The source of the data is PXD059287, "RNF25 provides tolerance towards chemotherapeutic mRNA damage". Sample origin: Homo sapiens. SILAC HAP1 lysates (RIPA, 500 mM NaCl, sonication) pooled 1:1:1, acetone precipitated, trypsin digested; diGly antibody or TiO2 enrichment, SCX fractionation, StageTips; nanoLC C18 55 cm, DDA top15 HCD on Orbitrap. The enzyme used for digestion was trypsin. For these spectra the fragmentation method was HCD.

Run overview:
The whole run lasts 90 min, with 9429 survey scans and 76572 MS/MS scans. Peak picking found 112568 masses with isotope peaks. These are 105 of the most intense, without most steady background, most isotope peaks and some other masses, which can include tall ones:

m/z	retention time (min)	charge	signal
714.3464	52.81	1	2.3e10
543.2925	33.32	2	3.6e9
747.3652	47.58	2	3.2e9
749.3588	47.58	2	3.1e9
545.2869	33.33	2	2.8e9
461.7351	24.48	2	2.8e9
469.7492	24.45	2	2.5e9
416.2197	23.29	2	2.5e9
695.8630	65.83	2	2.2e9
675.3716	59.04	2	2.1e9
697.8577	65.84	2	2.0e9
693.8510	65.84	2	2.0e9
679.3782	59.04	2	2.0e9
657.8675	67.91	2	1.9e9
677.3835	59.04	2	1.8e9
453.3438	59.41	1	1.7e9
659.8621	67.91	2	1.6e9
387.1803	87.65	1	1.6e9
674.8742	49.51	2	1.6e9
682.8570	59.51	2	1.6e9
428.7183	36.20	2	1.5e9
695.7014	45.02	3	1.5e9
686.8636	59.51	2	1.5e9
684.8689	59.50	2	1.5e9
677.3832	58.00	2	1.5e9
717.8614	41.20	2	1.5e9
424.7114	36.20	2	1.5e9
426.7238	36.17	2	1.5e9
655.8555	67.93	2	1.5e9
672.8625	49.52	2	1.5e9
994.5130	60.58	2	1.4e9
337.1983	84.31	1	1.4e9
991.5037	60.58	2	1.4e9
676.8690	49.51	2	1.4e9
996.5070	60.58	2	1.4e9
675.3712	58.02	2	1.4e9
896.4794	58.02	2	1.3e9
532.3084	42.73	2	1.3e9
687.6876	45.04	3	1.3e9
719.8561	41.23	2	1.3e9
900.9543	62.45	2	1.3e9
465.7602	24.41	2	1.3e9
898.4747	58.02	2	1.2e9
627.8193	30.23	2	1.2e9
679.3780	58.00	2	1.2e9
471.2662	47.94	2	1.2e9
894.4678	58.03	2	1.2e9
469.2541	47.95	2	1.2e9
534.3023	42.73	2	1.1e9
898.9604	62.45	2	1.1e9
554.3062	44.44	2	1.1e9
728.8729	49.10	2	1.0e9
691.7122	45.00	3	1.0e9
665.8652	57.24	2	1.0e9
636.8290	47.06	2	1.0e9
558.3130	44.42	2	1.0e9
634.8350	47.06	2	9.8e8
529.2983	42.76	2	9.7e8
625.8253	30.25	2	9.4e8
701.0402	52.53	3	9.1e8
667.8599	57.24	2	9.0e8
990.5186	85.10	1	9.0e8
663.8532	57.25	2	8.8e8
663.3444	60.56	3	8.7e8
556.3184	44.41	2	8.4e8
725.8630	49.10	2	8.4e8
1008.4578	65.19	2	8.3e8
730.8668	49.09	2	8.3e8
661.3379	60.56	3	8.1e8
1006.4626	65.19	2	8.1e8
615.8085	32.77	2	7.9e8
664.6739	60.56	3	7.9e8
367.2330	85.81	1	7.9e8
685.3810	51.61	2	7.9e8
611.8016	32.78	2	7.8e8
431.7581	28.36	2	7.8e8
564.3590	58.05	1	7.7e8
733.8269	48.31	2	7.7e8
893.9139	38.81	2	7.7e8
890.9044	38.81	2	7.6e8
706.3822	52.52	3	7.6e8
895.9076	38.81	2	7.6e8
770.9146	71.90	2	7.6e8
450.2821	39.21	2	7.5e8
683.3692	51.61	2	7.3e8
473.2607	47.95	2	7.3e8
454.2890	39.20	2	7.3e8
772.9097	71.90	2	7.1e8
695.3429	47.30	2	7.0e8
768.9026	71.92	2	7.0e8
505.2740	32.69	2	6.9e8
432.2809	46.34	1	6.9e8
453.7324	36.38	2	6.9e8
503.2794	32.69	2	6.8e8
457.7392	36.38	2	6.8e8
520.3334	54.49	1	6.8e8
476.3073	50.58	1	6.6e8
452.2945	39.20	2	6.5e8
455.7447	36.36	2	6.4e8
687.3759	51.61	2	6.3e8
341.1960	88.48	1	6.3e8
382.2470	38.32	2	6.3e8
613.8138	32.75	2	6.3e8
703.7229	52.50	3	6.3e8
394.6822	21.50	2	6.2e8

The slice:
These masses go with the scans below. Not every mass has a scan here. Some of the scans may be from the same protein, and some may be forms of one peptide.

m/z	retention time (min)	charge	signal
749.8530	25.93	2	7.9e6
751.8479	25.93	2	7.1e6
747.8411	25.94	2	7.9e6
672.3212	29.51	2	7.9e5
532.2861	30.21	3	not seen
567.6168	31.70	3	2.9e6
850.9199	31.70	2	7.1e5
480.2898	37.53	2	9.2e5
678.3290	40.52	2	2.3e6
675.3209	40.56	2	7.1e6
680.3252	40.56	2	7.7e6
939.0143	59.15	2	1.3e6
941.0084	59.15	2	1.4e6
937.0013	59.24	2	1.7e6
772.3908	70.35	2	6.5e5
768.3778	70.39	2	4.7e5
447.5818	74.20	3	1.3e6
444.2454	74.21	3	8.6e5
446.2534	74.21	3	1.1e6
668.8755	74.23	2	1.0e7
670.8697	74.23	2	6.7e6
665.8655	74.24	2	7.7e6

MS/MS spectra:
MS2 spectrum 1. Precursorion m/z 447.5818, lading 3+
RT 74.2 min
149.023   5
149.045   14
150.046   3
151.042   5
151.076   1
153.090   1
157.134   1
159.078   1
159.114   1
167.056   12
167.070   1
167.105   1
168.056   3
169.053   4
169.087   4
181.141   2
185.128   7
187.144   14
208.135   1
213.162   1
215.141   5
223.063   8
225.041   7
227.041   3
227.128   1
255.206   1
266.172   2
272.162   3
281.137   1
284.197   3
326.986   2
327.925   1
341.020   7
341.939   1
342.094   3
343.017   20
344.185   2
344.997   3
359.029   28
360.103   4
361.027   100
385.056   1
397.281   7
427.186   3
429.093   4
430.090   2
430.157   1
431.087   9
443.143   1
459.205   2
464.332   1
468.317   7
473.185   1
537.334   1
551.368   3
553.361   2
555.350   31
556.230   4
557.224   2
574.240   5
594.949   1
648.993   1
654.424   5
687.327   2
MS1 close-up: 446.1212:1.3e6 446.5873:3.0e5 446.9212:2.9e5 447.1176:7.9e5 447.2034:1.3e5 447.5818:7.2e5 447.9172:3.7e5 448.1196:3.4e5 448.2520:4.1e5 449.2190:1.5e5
Marked peaks: y5 = 555.350 | a2 = 187.144 | y4 = 468.317 | y3 = 397.281 | y1 = 185.128 | b2 = 215.141 | y6 = 654.424 | b5 = 574.240 | b5-H2O = 556.230 | y2 = 284.197 | internal SAL = 272.162 | b3 = 344.185 | b6 = 687.327 | b4 = 459.205 | y5-H2O = 537.334
Best match: TIEDDLVSALVR(+10)
Confidence: 0.99
Protein: Pseudouridylate synthase 1 homolog (PUS1, Q9Y606)

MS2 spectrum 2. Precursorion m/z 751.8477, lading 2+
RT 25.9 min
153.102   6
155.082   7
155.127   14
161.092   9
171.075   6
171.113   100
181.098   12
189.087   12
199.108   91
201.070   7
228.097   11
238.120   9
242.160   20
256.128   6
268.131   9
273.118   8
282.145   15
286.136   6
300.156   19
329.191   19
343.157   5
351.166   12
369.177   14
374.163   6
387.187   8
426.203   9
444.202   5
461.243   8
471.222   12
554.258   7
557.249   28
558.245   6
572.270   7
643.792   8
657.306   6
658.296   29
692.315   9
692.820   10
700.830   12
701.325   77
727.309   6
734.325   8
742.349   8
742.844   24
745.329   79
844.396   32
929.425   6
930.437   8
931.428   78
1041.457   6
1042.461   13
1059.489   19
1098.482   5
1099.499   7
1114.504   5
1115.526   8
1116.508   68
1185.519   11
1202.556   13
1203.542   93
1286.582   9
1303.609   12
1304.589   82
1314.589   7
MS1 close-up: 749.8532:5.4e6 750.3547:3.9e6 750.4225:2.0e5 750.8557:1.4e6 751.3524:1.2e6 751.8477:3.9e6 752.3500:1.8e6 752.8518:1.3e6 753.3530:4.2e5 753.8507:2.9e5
Marked peaks: a2 = 171.113 | y11 = 1203.542 | b2 = 199.108 | y12 = 1304.589 | y6 = 745.329 | y8 = 931.428 | y13++ = 701.325 | y10 = 1116.508 | y7 = 844.396 | y5 = 658.296 | y4 = 557.249 | precursor-H2O++ = 742.844 | y2 = 242.160 | y9 = 1059.489 | y3 = 329.191 | b3 = 300.156 | b3-H2O = 282.145 | y1 = 155.127 | b4-H2O = 369.177 | y9-NH3 = 1042.461 | internal TS = 189.087 | b2-H2O = 181.098 | internal PTSGQ = 471.222 | y13-H2O++ isotope = 692.820 | y12-H2O = 1286.582 | b5-H2O = 426.203 | y13-H2O++ = 692.315 | internal TS-CO = 161.092 | y12-H2O++ = 643.792 | b4 = 387.187 | internal SGQ = 273.118 | b6-H2O = 554.258 | b6 = 572.270 | internal TS-H2O = 171.075 | b10-NH3 = 929.425
Best match: TPTSGQSVSTC[+125.0477]SSK[+8.0142]
Confidence: 0.90
Protein: UPF0711 protein C18orf21 (C18orf21, Q32NC0)

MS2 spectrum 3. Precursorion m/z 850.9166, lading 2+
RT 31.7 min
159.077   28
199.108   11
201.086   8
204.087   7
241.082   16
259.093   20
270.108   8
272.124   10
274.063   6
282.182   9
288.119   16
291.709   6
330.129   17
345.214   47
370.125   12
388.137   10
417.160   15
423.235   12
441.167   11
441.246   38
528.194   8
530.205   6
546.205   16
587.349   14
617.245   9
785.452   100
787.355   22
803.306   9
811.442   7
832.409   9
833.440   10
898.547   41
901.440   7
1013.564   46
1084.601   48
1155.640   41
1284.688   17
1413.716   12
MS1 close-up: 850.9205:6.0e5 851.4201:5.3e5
Marked peaks: y6 = 785.452 | y9 = 1084.601 | y3 = 345.214 | y8 = 1013.564 | y7 = 898.547 | y10 = 1155.640 | internal PTK(gg) = 441.246 | b2 = 159.077 | internal EE = 259.093 | internal AEE = 330.129 | y11 = 1284.688 | b5 = 546.205 | b3 = 288.119 | internal EE-H2O = 241.082 | b4 = 417.160 | y4 = 587.349 | y12 = 1413.716 | internal EEE-H2O = 370.125 | internal PTK(gg)-H2O = 423.235 | internal PT = 199.108 | internal EEE = 388.137 | internal EAA = 272.124 | b8 = 803.306 | b6 = 617.245 | internal AE = 201.086 | b3-H2O = 270.108 | b5-H2O = 528.194
Best match: SAEEEAADLPTK(gg)PTK
Confidence: 0.99
Protein: PEST proteolytic signal-containing nuclear protein (PCNP, Q8WW12)

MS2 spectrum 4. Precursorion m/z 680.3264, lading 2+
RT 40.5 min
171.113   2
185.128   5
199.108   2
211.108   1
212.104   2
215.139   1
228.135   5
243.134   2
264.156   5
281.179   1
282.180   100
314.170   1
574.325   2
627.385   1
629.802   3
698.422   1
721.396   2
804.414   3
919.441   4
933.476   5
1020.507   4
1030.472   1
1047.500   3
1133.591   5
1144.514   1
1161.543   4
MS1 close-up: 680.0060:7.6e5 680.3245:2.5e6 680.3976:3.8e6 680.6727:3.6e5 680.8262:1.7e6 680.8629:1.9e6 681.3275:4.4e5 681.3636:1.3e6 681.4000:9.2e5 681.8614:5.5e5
Marked peaks: y1 = 185.128 | y9 = 1161.543 | y7 = 919.441 | y6 = 804.414 | y8 = 1047.500 | y10++ = 629.802 | a2 = 171.113 | b2 = 199.108 | y4 = 574.325 | y8-NH3 = 1030.472 | y9-NH3 = 1144.514 | y2 = 314.170
Best match: TPNQDTEFLER(+10)
Confidence: 0.99
Protein: Paraneoplastic antigen Ma2 (PNMA2, Q9UL42)

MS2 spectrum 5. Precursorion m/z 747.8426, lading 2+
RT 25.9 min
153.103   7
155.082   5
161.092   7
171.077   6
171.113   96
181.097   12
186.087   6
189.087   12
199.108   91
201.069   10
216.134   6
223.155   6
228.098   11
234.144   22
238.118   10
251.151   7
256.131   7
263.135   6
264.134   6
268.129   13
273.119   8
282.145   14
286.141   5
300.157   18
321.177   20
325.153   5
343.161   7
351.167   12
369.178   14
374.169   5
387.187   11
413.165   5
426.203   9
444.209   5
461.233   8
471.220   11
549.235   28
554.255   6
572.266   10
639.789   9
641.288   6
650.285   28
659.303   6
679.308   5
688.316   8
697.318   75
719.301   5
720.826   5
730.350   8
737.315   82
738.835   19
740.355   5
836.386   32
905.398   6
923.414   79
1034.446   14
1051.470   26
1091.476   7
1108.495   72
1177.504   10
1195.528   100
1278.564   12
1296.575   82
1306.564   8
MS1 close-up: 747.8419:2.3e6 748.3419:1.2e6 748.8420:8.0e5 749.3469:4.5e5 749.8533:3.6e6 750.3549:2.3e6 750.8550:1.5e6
Against scan 2, the neutral mass is about 8.01 Da lighter. Recurring here: that scan's b2, b3, b4 and b6. Moved by the same mass: scan 2's y2 to 234.144, y3 to 321.177, y4 to 549.235, y5 to 650.285, y6 to 737.315.
Marked peaks: y11 = 1195.528 | a2 = 171.113 | b2 = 199.108 | y6 = 737.315 | y12 = 1296.575 | y8 = 923.414 | y13++ = 697.318 | y10 = 1108.495 | y7 = 836.386 | y4 = 549.235 | y5 = 650.285 | y9 = 1051.470 | y2 = 234.144 | y3 = 321.177 | precursor-H2O++ = 738.835 | b3 = 300.157 | y9-NH3 = 1034.446 | b3-H2O = 282.145 | b4-H2O = 369.178 | internal PTS-H2O = 268.129 | internal TS = 189.087 | y12-H2O = 1278.564 | b2-H2O = 181.097 | internal PTSGQ = 471.220 | b4 = 387.187 | b6 = 572.266 | y12-H2O++ = 639.789 | b5-H2O = 426.203 | y13-H2O++ = 688.316 | internal SGQ = 273.119 | internal TS-CO = 161.092 | internal PTSG = 343.161 | y10-NH3 = 1091.476 | y8-H2O = 905.398 | y2-H2O = 216.134 | b7-H2O = 641.288 | internal TS-H2O = 171.077 | b6-H2O = 554.255 | b7 = 659.303 | internal GQ = 186.087 | internal TSGQ = 374.169 | internal PTS = 286.141 | y6-H2O = 719.301 | b5 = 444.209 | b8-H2O = 740.355
Best match: TPTSGQSVSTC[+125.0477]SSK
Confidence: 0.90
Protein: UPF0711 protein C18orf21 (C18orf21, Q32NC0)

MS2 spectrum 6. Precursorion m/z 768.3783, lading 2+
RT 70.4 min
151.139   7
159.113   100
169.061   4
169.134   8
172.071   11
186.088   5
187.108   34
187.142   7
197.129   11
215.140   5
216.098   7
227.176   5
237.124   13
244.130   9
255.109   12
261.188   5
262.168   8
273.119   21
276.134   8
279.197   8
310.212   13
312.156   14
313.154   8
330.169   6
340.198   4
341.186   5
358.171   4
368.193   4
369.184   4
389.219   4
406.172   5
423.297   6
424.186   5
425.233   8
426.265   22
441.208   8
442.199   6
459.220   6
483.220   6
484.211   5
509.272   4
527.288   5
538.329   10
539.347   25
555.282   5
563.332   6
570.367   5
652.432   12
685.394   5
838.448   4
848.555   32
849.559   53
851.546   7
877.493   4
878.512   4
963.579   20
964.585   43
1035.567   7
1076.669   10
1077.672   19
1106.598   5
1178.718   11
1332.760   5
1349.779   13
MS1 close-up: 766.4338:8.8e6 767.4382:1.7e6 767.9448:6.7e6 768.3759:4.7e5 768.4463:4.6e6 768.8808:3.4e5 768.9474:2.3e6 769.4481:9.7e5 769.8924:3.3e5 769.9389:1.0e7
Marked peaks: a3 = 273.119 | y10 = 1035.567 | y11 = 1106.598 | b2 = 186.088 | y10-H2O++ = 509.272 | b2-NH3 = 169.061 | y8 = 877.493
Best match: GQDEASAGGIWGFIK
Confidence: 0.90
Protein: Protein PRRC1 (PRRC1, Q96M27)

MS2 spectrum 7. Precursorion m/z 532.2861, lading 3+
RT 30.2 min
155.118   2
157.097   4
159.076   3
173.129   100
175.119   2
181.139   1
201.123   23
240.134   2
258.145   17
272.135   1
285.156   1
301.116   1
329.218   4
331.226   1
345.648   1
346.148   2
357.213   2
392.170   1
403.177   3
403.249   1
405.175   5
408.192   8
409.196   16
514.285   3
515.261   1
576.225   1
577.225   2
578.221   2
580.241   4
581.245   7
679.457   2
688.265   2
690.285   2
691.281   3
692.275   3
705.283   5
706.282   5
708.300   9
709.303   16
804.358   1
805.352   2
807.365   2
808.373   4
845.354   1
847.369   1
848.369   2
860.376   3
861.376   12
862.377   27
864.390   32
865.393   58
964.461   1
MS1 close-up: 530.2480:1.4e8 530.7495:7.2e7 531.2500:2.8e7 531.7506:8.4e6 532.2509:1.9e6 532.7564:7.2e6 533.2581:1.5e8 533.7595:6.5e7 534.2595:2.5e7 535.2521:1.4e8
Marked peaks: nothing assigned
Best match: unknown

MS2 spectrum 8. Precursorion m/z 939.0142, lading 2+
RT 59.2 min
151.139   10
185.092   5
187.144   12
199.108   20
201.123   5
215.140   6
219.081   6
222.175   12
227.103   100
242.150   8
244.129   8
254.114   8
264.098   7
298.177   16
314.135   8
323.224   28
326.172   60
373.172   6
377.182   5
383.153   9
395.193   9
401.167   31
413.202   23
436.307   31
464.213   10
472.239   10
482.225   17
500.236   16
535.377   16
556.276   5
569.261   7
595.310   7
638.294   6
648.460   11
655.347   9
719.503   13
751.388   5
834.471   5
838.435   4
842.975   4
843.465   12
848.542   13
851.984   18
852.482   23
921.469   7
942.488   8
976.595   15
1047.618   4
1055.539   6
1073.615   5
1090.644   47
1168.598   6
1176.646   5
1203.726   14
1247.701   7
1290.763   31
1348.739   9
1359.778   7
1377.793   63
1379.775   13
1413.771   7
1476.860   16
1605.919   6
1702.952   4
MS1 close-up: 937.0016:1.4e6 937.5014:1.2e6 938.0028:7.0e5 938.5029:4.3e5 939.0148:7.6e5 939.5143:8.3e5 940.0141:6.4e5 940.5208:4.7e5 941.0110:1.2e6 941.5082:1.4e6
Marked peaks: internal PE = 227.103 | y13 = 1377.793 | internal PEV = 326.172 | y10 = 1090.644 | b4 = 401.167 | y12 = 1290.763 | y4 = 436.307 | y3 = 323.224 | internal SPEV = 413.202 | y16++ isotope = 852.482 | internal PE-CO = 199.108 | y16++ = 851.984 | b5-H2O = 482.225 | y5 = 535.377 | y14 = 1476.860 | b5 = 500.236 | y9 = 976.595 | y11 = 1203.726 | y7 = 719.503 | y8 = 848.542 | y2 = 222.175 | y16-NH3++ = 843.465 | internal LT-CO = 187.144 | y6 = 648.460 | a5 = 472.239 | y1 = 151.139 | b4-H2O = 383.153 | b3-H2O = 254.114 | a3 = 244.129 | internal SPE = 314.135 | b6-H2O = 569.261 | y13-H2O = 1359.778 | internal LT = 215.140 | a4 = 373.172 | y15 = 1605.919 | y10-NH3 = 1073.615 | internal SI = 201.123 | internal SP = 185.092 | y16-H2O++ = 842.975 | y16 = 1702.952
Best match: SSPEVSSINQEALVLTAK(+4)
Confidence: 0.99
Protein: Chromatin accessibility complex protein 1 (CHRAC1, Q9NRG0)

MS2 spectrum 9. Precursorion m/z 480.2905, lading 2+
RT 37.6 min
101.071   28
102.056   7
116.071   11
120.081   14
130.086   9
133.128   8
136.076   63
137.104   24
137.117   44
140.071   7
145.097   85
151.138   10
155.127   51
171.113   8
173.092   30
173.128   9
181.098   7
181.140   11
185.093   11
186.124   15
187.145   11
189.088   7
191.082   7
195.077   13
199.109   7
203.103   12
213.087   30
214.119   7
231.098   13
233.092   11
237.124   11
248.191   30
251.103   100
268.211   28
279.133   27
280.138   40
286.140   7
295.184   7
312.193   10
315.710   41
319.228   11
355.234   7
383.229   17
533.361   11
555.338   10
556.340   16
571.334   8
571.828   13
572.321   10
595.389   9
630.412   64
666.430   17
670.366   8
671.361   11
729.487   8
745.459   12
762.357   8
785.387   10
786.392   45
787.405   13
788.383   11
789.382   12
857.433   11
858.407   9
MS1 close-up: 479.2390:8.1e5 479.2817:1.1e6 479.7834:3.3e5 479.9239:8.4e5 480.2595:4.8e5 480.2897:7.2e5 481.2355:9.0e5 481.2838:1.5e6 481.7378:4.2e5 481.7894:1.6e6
Marked peaks: y6 = 630.412 | y6++ = 315.710 | b2-H2O = 213.087 | y2 = 248.191 | b2 = 231.098 | a2 = 203.103 | y5 = 533.361 | y3 = 319.228 | y1 = 151.138 | y1-H2O = 133.128 | y7 = 729.487 | a1 = 102.056
Best match: ETVPTLAPK(+4)
Confidence: 0.99
Protein: PEST proteolytic signal-containing nuclear protein (PCNP, Q8WW12)

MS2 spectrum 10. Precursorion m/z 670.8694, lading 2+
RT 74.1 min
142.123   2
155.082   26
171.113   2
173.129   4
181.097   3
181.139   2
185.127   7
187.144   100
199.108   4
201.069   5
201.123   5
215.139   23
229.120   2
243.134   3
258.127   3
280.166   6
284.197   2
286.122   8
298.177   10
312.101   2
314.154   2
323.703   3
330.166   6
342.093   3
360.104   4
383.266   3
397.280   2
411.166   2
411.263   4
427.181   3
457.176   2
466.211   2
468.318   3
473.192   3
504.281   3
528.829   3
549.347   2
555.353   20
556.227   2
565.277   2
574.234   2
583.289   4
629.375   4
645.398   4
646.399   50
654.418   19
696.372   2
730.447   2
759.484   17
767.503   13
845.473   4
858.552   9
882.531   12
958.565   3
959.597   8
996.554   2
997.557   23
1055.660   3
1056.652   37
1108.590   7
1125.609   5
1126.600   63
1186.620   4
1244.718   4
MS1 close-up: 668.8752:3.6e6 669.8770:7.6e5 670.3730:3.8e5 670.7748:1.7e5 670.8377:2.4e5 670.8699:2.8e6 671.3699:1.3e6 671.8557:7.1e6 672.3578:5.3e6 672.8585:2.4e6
The same neutral mass as scan 1, at another charge and at about the same time. Shared peaks include that scan's b2, b5, y1, y2, y3, y4, y5 and y6.
Marked peaks: a2 = 187.144 | y10 = 1126.600 | y9 = 997.557 | b2 = 215.139 | y5 = 555.353 | y6 = 654.418 | y7 = 767.503 | y8 = 882.531 | y10-H2O = 1108.590 | y1 = 185.127 | internal DL-CO = 201.123 | internal EDD = 360.104 | internal EDD-H2O = 342.093 | y4 = 468.318 | internal IE = 243.134 | internal IEDD = 473.192 | y3 = 397.280 | internal DL = 229.120 | b5-H2O = 556.227 | b5 = 574.234 | y2 = 284.197
Best match: TIEDDLVSALVR(+10)
Confidence: 0.99
Protein: Pseudouridylate synthase 1 homolog (PUS1, Q9Y606)

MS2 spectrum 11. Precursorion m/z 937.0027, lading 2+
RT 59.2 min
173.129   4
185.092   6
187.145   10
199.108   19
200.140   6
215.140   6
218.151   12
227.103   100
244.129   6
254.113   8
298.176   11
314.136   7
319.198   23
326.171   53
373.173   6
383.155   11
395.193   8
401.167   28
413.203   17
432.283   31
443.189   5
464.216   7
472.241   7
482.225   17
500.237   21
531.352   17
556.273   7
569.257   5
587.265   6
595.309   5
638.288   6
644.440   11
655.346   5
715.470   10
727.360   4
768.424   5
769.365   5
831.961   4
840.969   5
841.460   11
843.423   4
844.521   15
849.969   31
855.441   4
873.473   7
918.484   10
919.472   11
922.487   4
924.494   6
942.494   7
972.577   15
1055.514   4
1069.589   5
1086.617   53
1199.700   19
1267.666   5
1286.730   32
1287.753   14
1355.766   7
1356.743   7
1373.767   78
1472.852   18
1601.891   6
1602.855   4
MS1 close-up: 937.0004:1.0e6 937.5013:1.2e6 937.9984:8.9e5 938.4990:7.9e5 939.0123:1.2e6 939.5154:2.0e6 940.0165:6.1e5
Against scan 8, the neutral mass is about 4.02 Da lighter. The peaks in common include scan 8's b4 and b5. Moved by the same mass: that scan's y2 to 218.151, y3 to 319.198, y4 to 432.283, y5 to 531.352, y6 to 644.440.
Marked peaks: internal PE = 227.103 | y13 = 1373.767 | y10 = 1086.617 | internal PEV = 326.171 | y12 = 1286.730 | y16++ = 849.969 | y4 = 432.283 | b4 = 401.167 | y3 = 319.198 | b5 = 500.237 | internal PE-CO = 199.108 | y11 = 1199.700 | y14 = 1472.852 | internal SPEV = 413.203 | b5-H2O = 482.225 | y5 = 531.352 | y8 = 844.521 | y9 = 972.577 | y2 = 218.151 | b4-H2O = 383.155 | y16-NH3++ = 841.460 | y6 = 644.440 | internal LT-CO = 187.145 | y7 = 715.470 | b3-H2O = 254.113 | a5 = 472.241 | y13-NH3 = 1356.743 | internal SPE = 314.136 | y13-H2O = 1355.766 | internal SP = 185.092 | y2-H2O = 200.140 | a4 = 373.173 | a3 = 244.129 | b6 = 587.265 | internal LT = 215.140 | y15 = 1601.891 | y16-H2O++ = 840.969 | internal NQEA = 443.189 | b8-H2O = 769.365 | y10-NH3 = 1069.589 | b6-H2O = 569.257
Best match: SSPEVSSINQEALVLTAK
Confidence: 0.99
Protein: Chromatin accessibility complex protein 1 (CHRAC1, Q9NRG0)

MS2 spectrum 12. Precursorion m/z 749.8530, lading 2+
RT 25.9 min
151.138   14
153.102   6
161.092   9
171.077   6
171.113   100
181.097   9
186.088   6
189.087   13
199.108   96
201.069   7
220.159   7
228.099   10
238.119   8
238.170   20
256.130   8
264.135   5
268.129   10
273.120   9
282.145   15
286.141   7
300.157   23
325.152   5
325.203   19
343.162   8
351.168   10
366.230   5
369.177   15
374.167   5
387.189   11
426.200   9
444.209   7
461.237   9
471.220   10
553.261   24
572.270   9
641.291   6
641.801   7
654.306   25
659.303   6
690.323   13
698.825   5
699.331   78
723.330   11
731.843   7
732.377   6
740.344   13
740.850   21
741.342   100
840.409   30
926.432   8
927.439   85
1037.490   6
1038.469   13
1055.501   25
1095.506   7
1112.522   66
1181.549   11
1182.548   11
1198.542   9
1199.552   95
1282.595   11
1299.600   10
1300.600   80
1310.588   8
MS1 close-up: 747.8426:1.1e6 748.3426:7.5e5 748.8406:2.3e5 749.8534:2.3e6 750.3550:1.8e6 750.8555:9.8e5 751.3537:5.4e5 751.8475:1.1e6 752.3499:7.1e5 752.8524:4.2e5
Compared with scan 5, this peptide measures about 4.02 Da heavier. Recurring here: scan 5's b2, b3, b4, b5, b6 and b7. Shifted by that mass: that scan's y2 to 238.170, y3 to 325.203, y4 to 553.261, y5 to 654.306, y6 to 741.342.
Marked peaks: y6 = 741.342 | a2 = 171.113 | b2 = 199.108 | y11 = 1199.552 | y8 = 927.439 | y12 = 1300.600 | y13++ = 699.331 | y10 = 1112.522 | y7 = 840.409 | y5 = 654.306 | y9 = 1055.501 | y4 = 553.261 | b3 = 300.157 | precursor-H2O++ = 740.850 | y2 = 238.170 | y3 = 325.203 | b4-H2O = 369.177 | b3-H2O = 282.145 | y1 = 151.138 | y13-H2O++ = 690.323 | y9-NH3 = 1038.469 | internal TS = 189.087 | y6-H2O = 723.330 | y12-H2O = 1282.595 | b4 = 387.189 | y11-H2O isotope = 1182.548 | y11-H2O = 1181.549 | internal PTS-H2O = 268.129 | internal PTSGQ = 471.220 | internal TS-CO = 161.092 | b5-H2O = 426.200 | b2-H2O = 181.097 | b6 = 572.270 | internal SGQ = 273.120 | internal PTSG = 343.162 | b5 = 444.209 | y2-H2O = 220.159 | internal PTS = 286.141 | y12-H2O++ = 641.801 | b7-H2O = 641.291 | b7 = 659.303 | internal TS-H2O = 171.077 | y9-H2O = 1037.490 | internal GQ = 186.088 | internal TSGQ = 374.167
Best match: TPTSGQSVSTC[+125.0477]SSK[+4.0251]
Confidence: 0.90
Protein: UPF0711 protein C18orf21 (C18orf21, Q32NC0)

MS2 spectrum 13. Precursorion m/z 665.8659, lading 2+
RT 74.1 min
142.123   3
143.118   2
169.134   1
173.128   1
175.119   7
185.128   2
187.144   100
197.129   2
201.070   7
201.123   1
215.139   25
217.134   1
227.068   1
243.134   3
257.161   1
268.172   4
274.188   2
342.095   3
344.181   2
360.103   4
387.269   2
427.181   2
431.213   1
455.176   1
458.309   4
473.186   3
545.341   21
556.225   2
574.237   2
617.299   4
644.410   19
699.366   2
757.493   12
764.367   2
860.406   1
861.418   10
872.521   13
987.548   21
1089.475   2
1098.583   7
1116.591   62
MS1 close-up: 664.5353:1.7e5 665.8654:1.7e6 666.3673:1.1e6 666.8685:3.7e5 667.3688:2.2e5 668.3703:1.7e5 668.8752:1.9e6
Compared with scan 1, the neutral mass is about 10.01 Da lighter. The peaks in common include scan 1's b2, b3 and b5. Shifted by that mass: scan 1's y1 to 175.119, y2 to 274.188, y3 to 387.269, y4 to 458.309, y5 to 545.341.
Marked peaks: a2 = 187.144 | y10 = 1116.591 | b2 = 215.139 | y5 = 545.341 | y9 = 987.548 | y6 = 644.410 | y8 = 872.521 | y7 = 757.493 | y1 = 175.119 | y10-H2O = 1098.583 | internal EDD = 360.103 | y4 = 458.309 | internal IE = 243.134 | internal IEDD = 473.186 | internal EDD-H2O = 342.095 | y3 = 387.269 | b5-H2O = 556.225 | b5 = 574.237 | b2-H2O = 197.129 | b3 = 344.181 | y2 = 274.188 | internal AL = 185.128 | y2-NH3 = 257.161
Best match: TIEDDLVSALVR
Confidence: 0.99
Protein: Pseudouridylate synthase 1 homolog (PUS1, Q9Y606)

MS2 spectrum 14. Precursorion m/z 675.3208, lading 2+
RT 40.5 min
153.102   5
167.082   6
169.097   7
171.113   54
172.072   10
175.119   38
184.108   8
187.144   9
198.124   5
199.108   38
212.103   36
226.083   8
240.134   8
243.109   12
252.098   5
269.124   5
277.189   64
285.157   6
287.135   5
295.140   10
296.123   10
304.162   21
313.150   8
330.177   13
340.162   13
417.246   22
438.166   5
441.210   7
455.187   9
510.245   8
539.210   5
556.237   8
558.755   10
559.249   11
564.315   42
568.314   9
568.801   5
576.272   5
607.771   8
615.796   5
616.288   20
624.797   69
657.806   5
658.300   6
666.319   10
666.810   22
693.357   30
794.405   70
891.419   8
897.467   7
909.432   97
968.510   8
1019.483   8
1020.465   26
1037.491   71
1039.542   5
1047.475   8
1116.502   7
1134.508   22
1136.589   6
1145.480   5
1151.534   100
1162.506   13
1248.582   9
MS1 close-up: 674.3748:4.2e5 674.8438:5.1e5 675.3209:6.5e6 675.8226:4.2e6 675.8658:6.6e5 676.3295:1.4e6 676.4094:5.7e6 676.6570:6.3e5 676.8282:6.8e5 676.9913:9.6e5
Against scan 4, the neutral mass is about 10.01 Da lighter. Shared peaks include that scan's b2. Moved by the same mass: scan 4's y1 to 175.119, y2 to 304.162, y4 to 564.315, y6 to 794.405, y7 to 909.432.
Marked peaks: y9 = 1151.534 | y7 = 909.432 | y8 = 1037.491 | y6 = 794.405 | y10++ = 624.797 | a2 = 171.113 | y4 = 564.315 | b2 = 199.108 | y1 = 175.119 | internal PN = 212.103 | y5 = 693.357 | y8-NH3 = 1020.465 | precursor-NH3++ = 666.810 | y3 = 417.246 | y9-NH3 = 1134.508 | y2 = 304.162 | y10-NH3++ = 616.288 | internal PNQ = 340.162 | internal NQ = 243.109 | b3-H2O = 295.140 | b3-NH3 = 296.123 | precursor-H2O++ = 666.319 | y10 = 1248.582 | internal PNQD = 455.187 | internal PN-CO = 184.108 | y7-H2O = 891.419 | y8-H2O = 1019.483 | b3 = 313.150 | b5 = 556.237 | y8-H2O++ = 510.245 | b4 = 441.210 | a3 = 285.157 | y9++ = 576.272 | y2-NH3 = 287.135 | y10-H2O++ = 615.796 | b5-NH3 = 539.210
Best match: TPNQDTEFLER
Confidence: 0.99
Protein: Paraneoplastic antigen Ma2 (PNMA2, Q9UL42)

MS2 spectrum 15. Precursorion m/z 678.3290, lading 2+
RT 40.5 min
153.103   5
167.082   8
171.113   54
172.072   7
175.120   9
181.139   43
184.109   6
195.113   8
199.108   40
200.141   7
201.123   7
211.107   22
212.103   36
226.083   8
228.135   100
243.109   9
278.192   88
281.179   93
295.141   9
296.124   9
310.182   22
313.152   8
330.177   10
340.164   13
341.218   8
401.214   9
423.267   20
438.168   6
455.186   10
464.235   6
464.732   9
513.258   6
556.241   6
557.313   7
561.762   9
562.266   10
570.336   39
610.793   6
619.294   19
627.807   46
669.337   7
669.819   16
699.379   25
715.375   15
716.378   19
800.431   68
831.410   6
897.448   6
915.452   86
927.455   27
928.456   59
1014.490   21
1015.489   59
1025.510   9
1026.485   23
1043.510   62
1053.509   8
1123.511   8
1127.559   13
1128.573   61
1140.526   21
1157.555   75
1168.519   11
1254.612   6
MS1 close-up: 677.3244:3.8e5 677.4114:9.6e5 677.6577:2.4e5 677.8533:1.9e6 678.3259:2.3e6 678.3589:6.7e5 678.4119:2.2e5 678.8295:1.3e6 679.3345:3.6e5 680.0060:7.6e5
Compared with scan 14, this peptide measures about 6.02 Da heavier. Shared peaks include scan 14's b2, b3 and b5. Shifted by that mass: that scan's y1 to 181.139, y2 to 310.182, y3 to 423.267, y4 to 570.336, y5 to 699.379.
Marked peaks: y7 = 915.452 | y9 = 1157.555 | y6 = 800.431 | y8 = 1043.510 | a2 = 171.113 | y10++ = 627.807 | y1 = 181.139 | b2 = 199.108 | y4 = 570.336 | internal PN = 212.103 | y5 = 699.379 | y8-NH3 = 1026.485 | y2 = 310.182 | y9-NH3 = 1140.526 | y3 = 423.267 | y10-NH3++ = 619.294 | precursor-NH3++ = 669.819 | internal PNQ = 340.164 | internal NQ = 243.109 | b3-H2O = 295.141 | b3-NH3 = 296.124 | y8-H2O = 1025.510 | b3 = 313.152 | y10 = 1254.612 | b5 = 556.241 | y7-H2O = 897.448 | internal PN-CO = 184.109 | y8-H2O++ = 513.258
Best match: TPNQDTEFLER(+6)
Confidence: 0.99
Protein: Paraneoplastic antigen Ma2 (PNMA2, Q9UL42)

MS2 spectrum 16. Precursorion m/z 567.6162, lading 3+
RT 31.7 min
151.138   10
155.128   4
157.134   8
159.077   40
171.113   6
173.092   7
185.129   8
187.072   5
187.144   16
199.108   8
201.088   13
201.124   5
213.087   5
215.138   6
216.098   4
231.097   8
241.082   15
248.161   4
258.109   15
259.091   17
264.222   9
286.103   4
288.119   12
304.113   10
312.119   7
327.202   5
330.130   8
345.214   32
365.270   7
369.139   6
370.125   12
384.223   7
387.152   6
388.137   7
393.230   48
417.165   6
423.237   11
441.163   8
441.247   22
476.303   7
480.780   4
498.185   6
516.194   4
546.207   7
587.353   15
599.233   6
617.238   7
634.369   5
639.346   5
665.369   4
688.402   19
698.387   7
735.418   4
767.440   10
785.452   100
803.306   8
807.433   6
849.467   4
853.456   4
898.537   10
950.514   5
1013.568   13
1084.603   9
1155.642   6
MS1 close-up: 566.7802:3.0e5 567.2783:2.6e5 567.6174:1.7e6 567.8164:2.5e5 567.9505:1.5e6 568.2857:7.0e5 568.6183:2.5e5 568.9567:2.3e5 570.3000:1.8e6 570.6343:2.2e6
The same neutral mass as scan 3, at another charge and at about the same time. The peaks in common include that scan's b8, y3, y4, y6, y7, y8, y9 and y10.
Marked peaks: y6 = 785.452 | y6++ = 393.230 | b2 = 159.077 | y3 = 345.214 | internal PTK(gg) = 441.247 | y5 = 688.402 | internal EE = 259.091 | internal EE-H2O = 241.082 | y4 = 587.353 | internal AAD = 258.109 | internal AE = 201.088 | y8 = 1013.568 | internal EEE-H2O = 370.125 | b3 = 288.119 | internal PTK(gg)-H2O = 423.237 | y7 = 898.537 | y6-H2O = 767.440 | y9 = 1084.603 | internal PT = 199.108 | b8 = 803.306 | internal AEE = 330.130 | internal EE-CO = 231.097 | internal AE-CO = 173.092 | b5 = 546.207 | internal EEE = 388.137 | b6 = 617.238 | internal AEE-H2O = 312.119 | y6-H2O++ = 384.223 | b6-H2O = 599.233 | internal PT-CO = 171.113 | y10 = 1155.642 | b4 = 417.165 | internal EAAD = 387.152 | y3-H2O = 327.202 | internal PTK(gg)PT = 639.346 | internal AD = 187.072 | y2 = 248.161
Best match: SAEEEAADLPTK(gg)PTK
Confidence: 0.99
Protein: PEST proteolytic signal-containing nuclear protein (PCNP, Q8WW12)

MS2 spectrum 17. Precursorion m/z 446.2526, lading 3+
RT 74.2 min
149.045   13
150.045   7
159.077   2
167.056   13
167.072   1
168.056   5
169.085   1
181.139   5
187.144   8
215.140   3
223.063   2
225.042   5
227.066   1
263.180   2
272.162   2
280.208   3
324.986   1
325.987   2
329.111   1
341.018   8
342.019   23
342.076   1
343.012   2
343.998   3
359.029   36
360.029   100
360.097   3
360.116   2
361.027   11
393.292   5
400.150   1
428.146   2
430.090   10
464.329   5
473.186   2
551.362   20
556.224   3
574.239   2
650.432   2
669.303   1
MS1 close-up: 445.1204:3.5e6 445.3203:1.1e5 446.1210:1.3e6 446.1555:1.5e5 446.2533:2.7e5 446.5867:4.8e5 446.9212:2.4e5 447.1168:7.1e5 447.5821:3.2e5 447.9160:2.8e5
Relative to scan 13, the neutral mass is about 6.02 Da heavier. Shared peaks include that scan's b2 and b5. Shifted by that mass: scan 13's y1 to 181.139, y2 to 280.208, y3 to 393.292, y4 to 464.329, y5 to 551.362.
Marked peaks: y5 = 551.362 | a2 = 187.144 | y3 = 393.292 | y1 = 181.139 | y4 = 464.329 | b2 = 215.140 | y2 = 280.208 | b5-H2O = 556.224 | y6 = 650.432 | b5 = 574.239 | y2-NH3 = 263.180
Best match: TIEDDLVSALVR(+6)
Confidence: 0.99
Protein: Pseudouridylate synthase 1 homolog (PUS1, Q9Y606)

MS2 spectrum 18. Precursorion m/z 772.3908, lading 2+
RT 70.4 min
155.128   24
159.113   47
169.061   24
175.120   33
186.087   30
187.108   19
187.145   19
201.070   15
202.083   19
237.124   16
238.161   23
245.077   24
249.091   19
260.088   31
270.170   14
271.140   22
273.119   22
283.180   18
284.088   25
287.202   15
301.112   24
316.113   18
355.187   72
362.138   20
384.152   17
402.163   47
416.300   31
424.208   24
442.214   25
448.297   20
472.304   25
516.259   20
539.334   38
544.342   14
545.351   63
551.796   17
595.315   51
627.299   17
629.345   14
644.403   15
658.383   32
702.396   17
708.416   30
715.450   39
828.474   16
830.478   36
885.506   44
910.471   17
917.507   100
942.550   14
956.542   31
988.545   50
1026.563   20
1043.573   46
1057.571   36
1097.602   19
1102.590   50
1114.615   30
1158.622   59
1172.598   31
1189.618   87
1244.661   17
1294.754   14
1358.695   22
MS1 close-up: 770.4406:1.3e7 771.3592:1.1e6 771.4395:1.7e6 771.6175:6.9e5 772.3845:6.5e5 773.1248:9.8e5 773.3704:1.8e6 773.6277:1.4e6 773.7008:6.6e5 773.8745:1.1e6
Compared with scan 6, this peptide measures about 8.03 Da heavier. Shared peaks include scan 6's b2. Moved by the same mass: that scan's y8 to 885.506, y10 to 1043.573, y11 to 1114.615.
Marked peaks: y10 = 1043.573 | y8 = 885.506 | y5 = 658.383 | y9 = 956.542 | y11 = 1114.615 | b2 = 186.087 | b3-NH3 = 284.088 | y4 = 472.304 | b2-NH3 = 169.061 | y1 = 155.128 | b3 = 301.112 | a3 = 273.119 | y13 = 1358.695 | y10-NH3 = 1026.563 | y11-NH3 = 1097.602 | internal DEA = 316.113 | y7 = 828.474
Best match: GQDEASAGGIWGFIK(+8)
Confidence: 0.99
Protein: Protein PRRC1 (PRRC1, Q96M27)

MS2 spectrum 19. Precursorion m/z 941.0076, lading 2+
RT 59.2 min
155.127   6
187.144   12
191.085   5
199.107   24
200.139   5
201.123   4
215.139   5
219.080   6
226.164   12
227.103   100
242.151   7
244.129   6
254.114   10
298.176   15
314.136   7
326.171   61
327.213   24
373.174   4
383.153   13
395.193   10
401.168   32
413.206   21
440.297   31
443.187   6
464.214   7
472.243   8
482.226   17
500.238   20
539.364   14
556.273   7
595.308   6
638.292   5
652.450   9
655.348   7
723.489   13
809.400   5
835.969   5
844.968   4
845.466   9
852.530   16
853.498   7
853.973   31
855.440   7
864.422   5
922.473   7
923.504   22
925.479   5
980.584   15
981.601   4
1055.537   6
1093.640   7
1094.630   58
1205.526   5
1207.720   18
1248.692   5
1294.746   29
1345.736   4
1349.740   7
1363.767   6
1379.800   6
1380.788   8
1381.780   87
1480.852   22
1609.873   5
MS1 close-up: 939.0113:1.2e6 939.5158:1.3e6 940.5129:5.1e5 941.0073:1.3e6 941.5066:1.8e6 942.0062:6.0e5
Compared with scan 11, this peptide measures about 8.01 Da heavier. The peaks in common include that scan's b4 and b5. Shifted by that mass: scan 11's y2 to 226.164, y3 to 327.213, y4 to 440.297, y5 to 539.364, y6 to 652.450.
Marked peaks: internal PE = 227.103 | y13 = 1381.780 | internal PEV = 326.171 | y10 = 1094.630 | b4 = 401.168 | y4 = 440.297 | y16++ = 853.973 | y12 = 1294.746 | internal PE-CO = 199.107 | y3 = 327.213 | y14 = 1480.852 | internal SPEV = 413.206 | b5 = 500.238 | y11 = 1207.720 | b5-H2O = 482.226 | y8 = 852.530 | y9 = 980.584 | y5 = 539.364 | b4-H2O = 383.153 | y7 = 723.489 | internal LT-CO = 187.144 | y2 = 226.164 | b3-H2O = 254.114 | y16-NH3++ = 845.466 | y6 = 652.450 | a5 = 472.243 | internal SPE = 314.136 | y1 = 155.127 | y13-H2O = 1363.767 | internal NQEA = 443.187 | a3 = 244.129 | internal LT = 215.139 | y15 = 1609.873 | a4 = 373.174 | internal SI = 201.123 | y16-H2O++ = 844.968
Best match: SSPEVSSINQEALVLTAK(+8)
Confidence: 0.99
Protein: Chromatin accessibility complex protein 1 (CHRAC1, Q9NRG0)

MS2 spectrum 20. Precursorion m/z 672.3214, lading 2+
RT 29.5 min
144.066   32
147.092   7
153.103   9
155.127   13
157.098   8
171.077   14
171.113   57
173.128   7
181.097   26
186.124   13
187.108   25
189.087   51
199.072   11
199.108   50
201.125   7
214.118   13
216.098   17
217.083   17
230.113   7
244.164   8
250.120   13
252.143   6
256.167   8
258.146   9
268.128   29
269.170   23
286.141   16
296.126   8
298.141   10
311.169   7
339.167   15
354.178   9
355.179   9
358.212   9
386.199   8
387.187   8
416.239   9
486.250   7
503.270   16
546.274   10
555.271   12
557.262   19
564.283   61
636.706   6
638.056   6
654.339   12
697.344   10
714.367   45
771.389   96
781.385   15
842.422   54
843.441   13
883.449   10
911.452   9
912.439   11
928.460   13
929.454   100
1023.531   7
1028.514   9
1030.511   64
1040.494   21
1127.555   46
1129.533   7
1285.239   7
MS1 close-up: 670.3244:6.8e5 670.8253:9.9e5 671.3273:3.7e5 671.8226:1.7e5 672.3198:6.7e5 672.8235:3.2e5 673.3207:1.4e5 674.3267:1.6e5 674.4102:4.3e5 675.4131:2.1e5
Marked peaks: y9 = 929.454 | y7 = 771.389 | y10 = 1030.511 | y11++ = 564.283 | internal TP-CO = 171.113 | y8 = 842.422 | a2 = 189.087 | internal TP = 199.108 | y11 = 1127.555 | y6 = 714.367 | internal TP-H2O = 181.097 | y2 = 269.170 | b2 = 217.083 | internal SAG = 216.098 | a3 = 286.141 | y4 = 503.270 | y1 = 155.127 | y11-H2O++ = 555.271 | y9-NH3 = 912.439 | b2-H2O = 199.072 | y6-NH3 = 697.344 | y3 = 416.239 | y9-H2O = 911.452 | y7++ = 386.199 | b3-H2O = 296.126 | internal TPTS = 387.187 | y4-NH3 = 486.250 | y2-NH3 = 252.143
Best match: DTPTSAGPNSFNK(+8)
Confidence: 0.99
Protein: PEST proteolytic signal-containing nuclear protein (PCNP, Q8WW12)

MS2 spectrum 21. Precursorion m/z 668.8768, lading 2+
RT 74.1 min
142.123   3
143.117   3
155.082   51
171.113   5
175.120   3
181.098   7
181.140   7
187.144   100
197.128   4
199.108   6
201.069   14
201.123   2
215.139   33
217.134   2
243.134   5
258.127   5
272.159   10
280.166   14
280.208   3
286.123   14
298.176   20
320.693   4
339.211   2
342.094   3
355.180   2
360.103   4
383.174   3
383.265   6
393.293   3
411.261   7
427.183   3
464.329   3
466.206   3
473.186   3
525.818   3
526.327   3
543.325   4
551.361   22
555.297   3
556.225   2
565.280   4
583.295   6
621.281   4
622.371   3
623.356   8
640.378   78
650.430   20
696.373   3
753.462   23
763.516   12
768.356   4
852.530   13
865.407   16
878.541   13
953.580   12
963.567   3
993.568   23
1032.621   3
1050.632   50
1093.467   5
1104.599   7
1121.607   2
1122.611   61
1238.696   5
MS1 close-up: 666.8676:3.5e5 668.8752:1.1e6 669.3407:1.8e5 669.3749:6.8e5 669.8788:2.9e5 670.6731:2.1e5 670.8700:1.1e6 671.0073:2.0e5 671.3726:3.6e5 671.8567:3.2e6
The same neutral mass as scan 17, at another charge and at about the same time. The peaks in common include that scan's b2, y1, y2, y3, y4, y5 and y6.
Marked peaks: a2 = 187.144 | y10 = 1122.611 | b2 = 215.139 | y9 = 993.568 | y5 = 551.361 | y6 = 650.430 | y8 = 878.541 | y7 = 763.516 | internal SAL = 272.159 | y1 = 181.140 | y10-H2O = 1104.599 | internal IE = 243.134 | internal EDD = 360.103 | b2-H2O = 197.128 | internal IEDD = 473.186 | y3 = 393.293 | y4 = 464.329 | y2 = 280.208 | internal EDD-H2O = 342.094 | b5-H2O = 556.225
Best match: TIEDDLVSALVR(+6)
Confidence: 0.99
Protein: Pseudouridylate synthase 1 homolog (PUS1, Q9Y606)

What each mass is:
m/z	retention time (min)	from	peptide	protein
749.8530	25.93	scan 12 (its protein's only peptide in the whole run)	TPTSGQSVSTC[+125.0477]SSK[+4.0251]	C18orf21 (rests on one peptide)
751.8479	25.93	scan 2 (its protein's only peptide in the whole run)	TPTSGQSVSTC[+125.0477]SSK[+8.0142]	C18orf21 (rests on one peptide)
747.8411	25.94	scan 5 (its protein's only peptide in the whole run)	TPTSGQSVSTC[+125.0477]SSK	C18orf21 (rests on one peptide)
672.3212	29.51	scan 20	DTPTSAGPNSFNK(+8)	PCNP
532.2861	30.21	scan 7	no label	-
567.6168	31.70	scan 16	SAEEEAADLPTK(gg)PTK	PCNP
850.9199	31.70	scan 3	SAEEEAADLPTK(gg)PTK	PCNP
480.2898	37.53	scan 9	ETVPTLAPK(+4)	PCNP
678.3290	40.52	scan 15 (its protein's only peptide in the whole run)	TPNQDTEFLER(+6)	PNMA2 (rests on one peptide)
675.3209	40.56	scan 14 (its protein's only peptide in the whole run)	TPNQDTEFLER	PNMA2 (rests on one peptide)
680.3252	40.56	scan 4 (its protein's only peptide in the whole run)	TPNQDTEFLER(+10)	PNMA2 (rests on one peptide)
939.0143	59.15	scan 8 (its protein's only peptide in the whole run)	SSPEVSSINQEALVLTAK(+4)	CHRAC1 (rests on one peptide)
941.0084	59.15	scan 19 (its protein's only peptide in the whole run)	SSPEVSSINQEALVLTAK(+8)	CHRAC1 (rests on one peptide)
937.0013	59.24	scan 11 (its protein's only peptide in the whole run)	SSPEVSSINQEALVLTAK	CHRAC1 (rests on one peptide)
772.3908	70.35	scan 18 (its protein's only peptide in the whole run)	GQDEASAGGIWGFIK(+8)	PRRC1 (rests on one peptide)
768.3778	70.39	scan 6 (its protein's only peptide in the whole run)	GQDEASAGGIWGFIK	PRRC1 (rests on one peptide)
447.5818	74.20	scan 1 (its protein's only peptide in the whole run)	TIEDDLVSALVR(+10)	PUS1 (rests on one peptide)
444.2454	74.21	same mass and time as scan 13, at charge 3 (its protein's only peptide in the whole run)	TIEDDLVSALVR	PUS1 (rests on one peptide)
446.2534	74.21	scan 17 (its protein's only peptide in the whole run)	TIEDDLVSALVR(+6)	PUS1 (rests on one peptide)
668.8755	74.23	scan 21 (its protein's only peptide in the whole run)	TIEDDLVSALVR(+6)	PUS1 (rests on one peptide)
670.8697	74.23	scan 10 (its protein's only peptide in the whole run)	TIEDDLVSALVR(+10)	PUS1 (rests on one peptide)
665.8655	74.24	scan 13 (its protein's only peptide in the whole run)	TIEDDLVSALVR	PUS1 (rests on one peptide)

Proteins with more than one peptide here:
- Scans 3, 9, 16 and 20: 3 peptides of PEST proteolytic signal-containing nuclear protein (PCNP, Q8WW12). These scans cover residues 53-67, 97-105 and 138-150 of its 178 residues.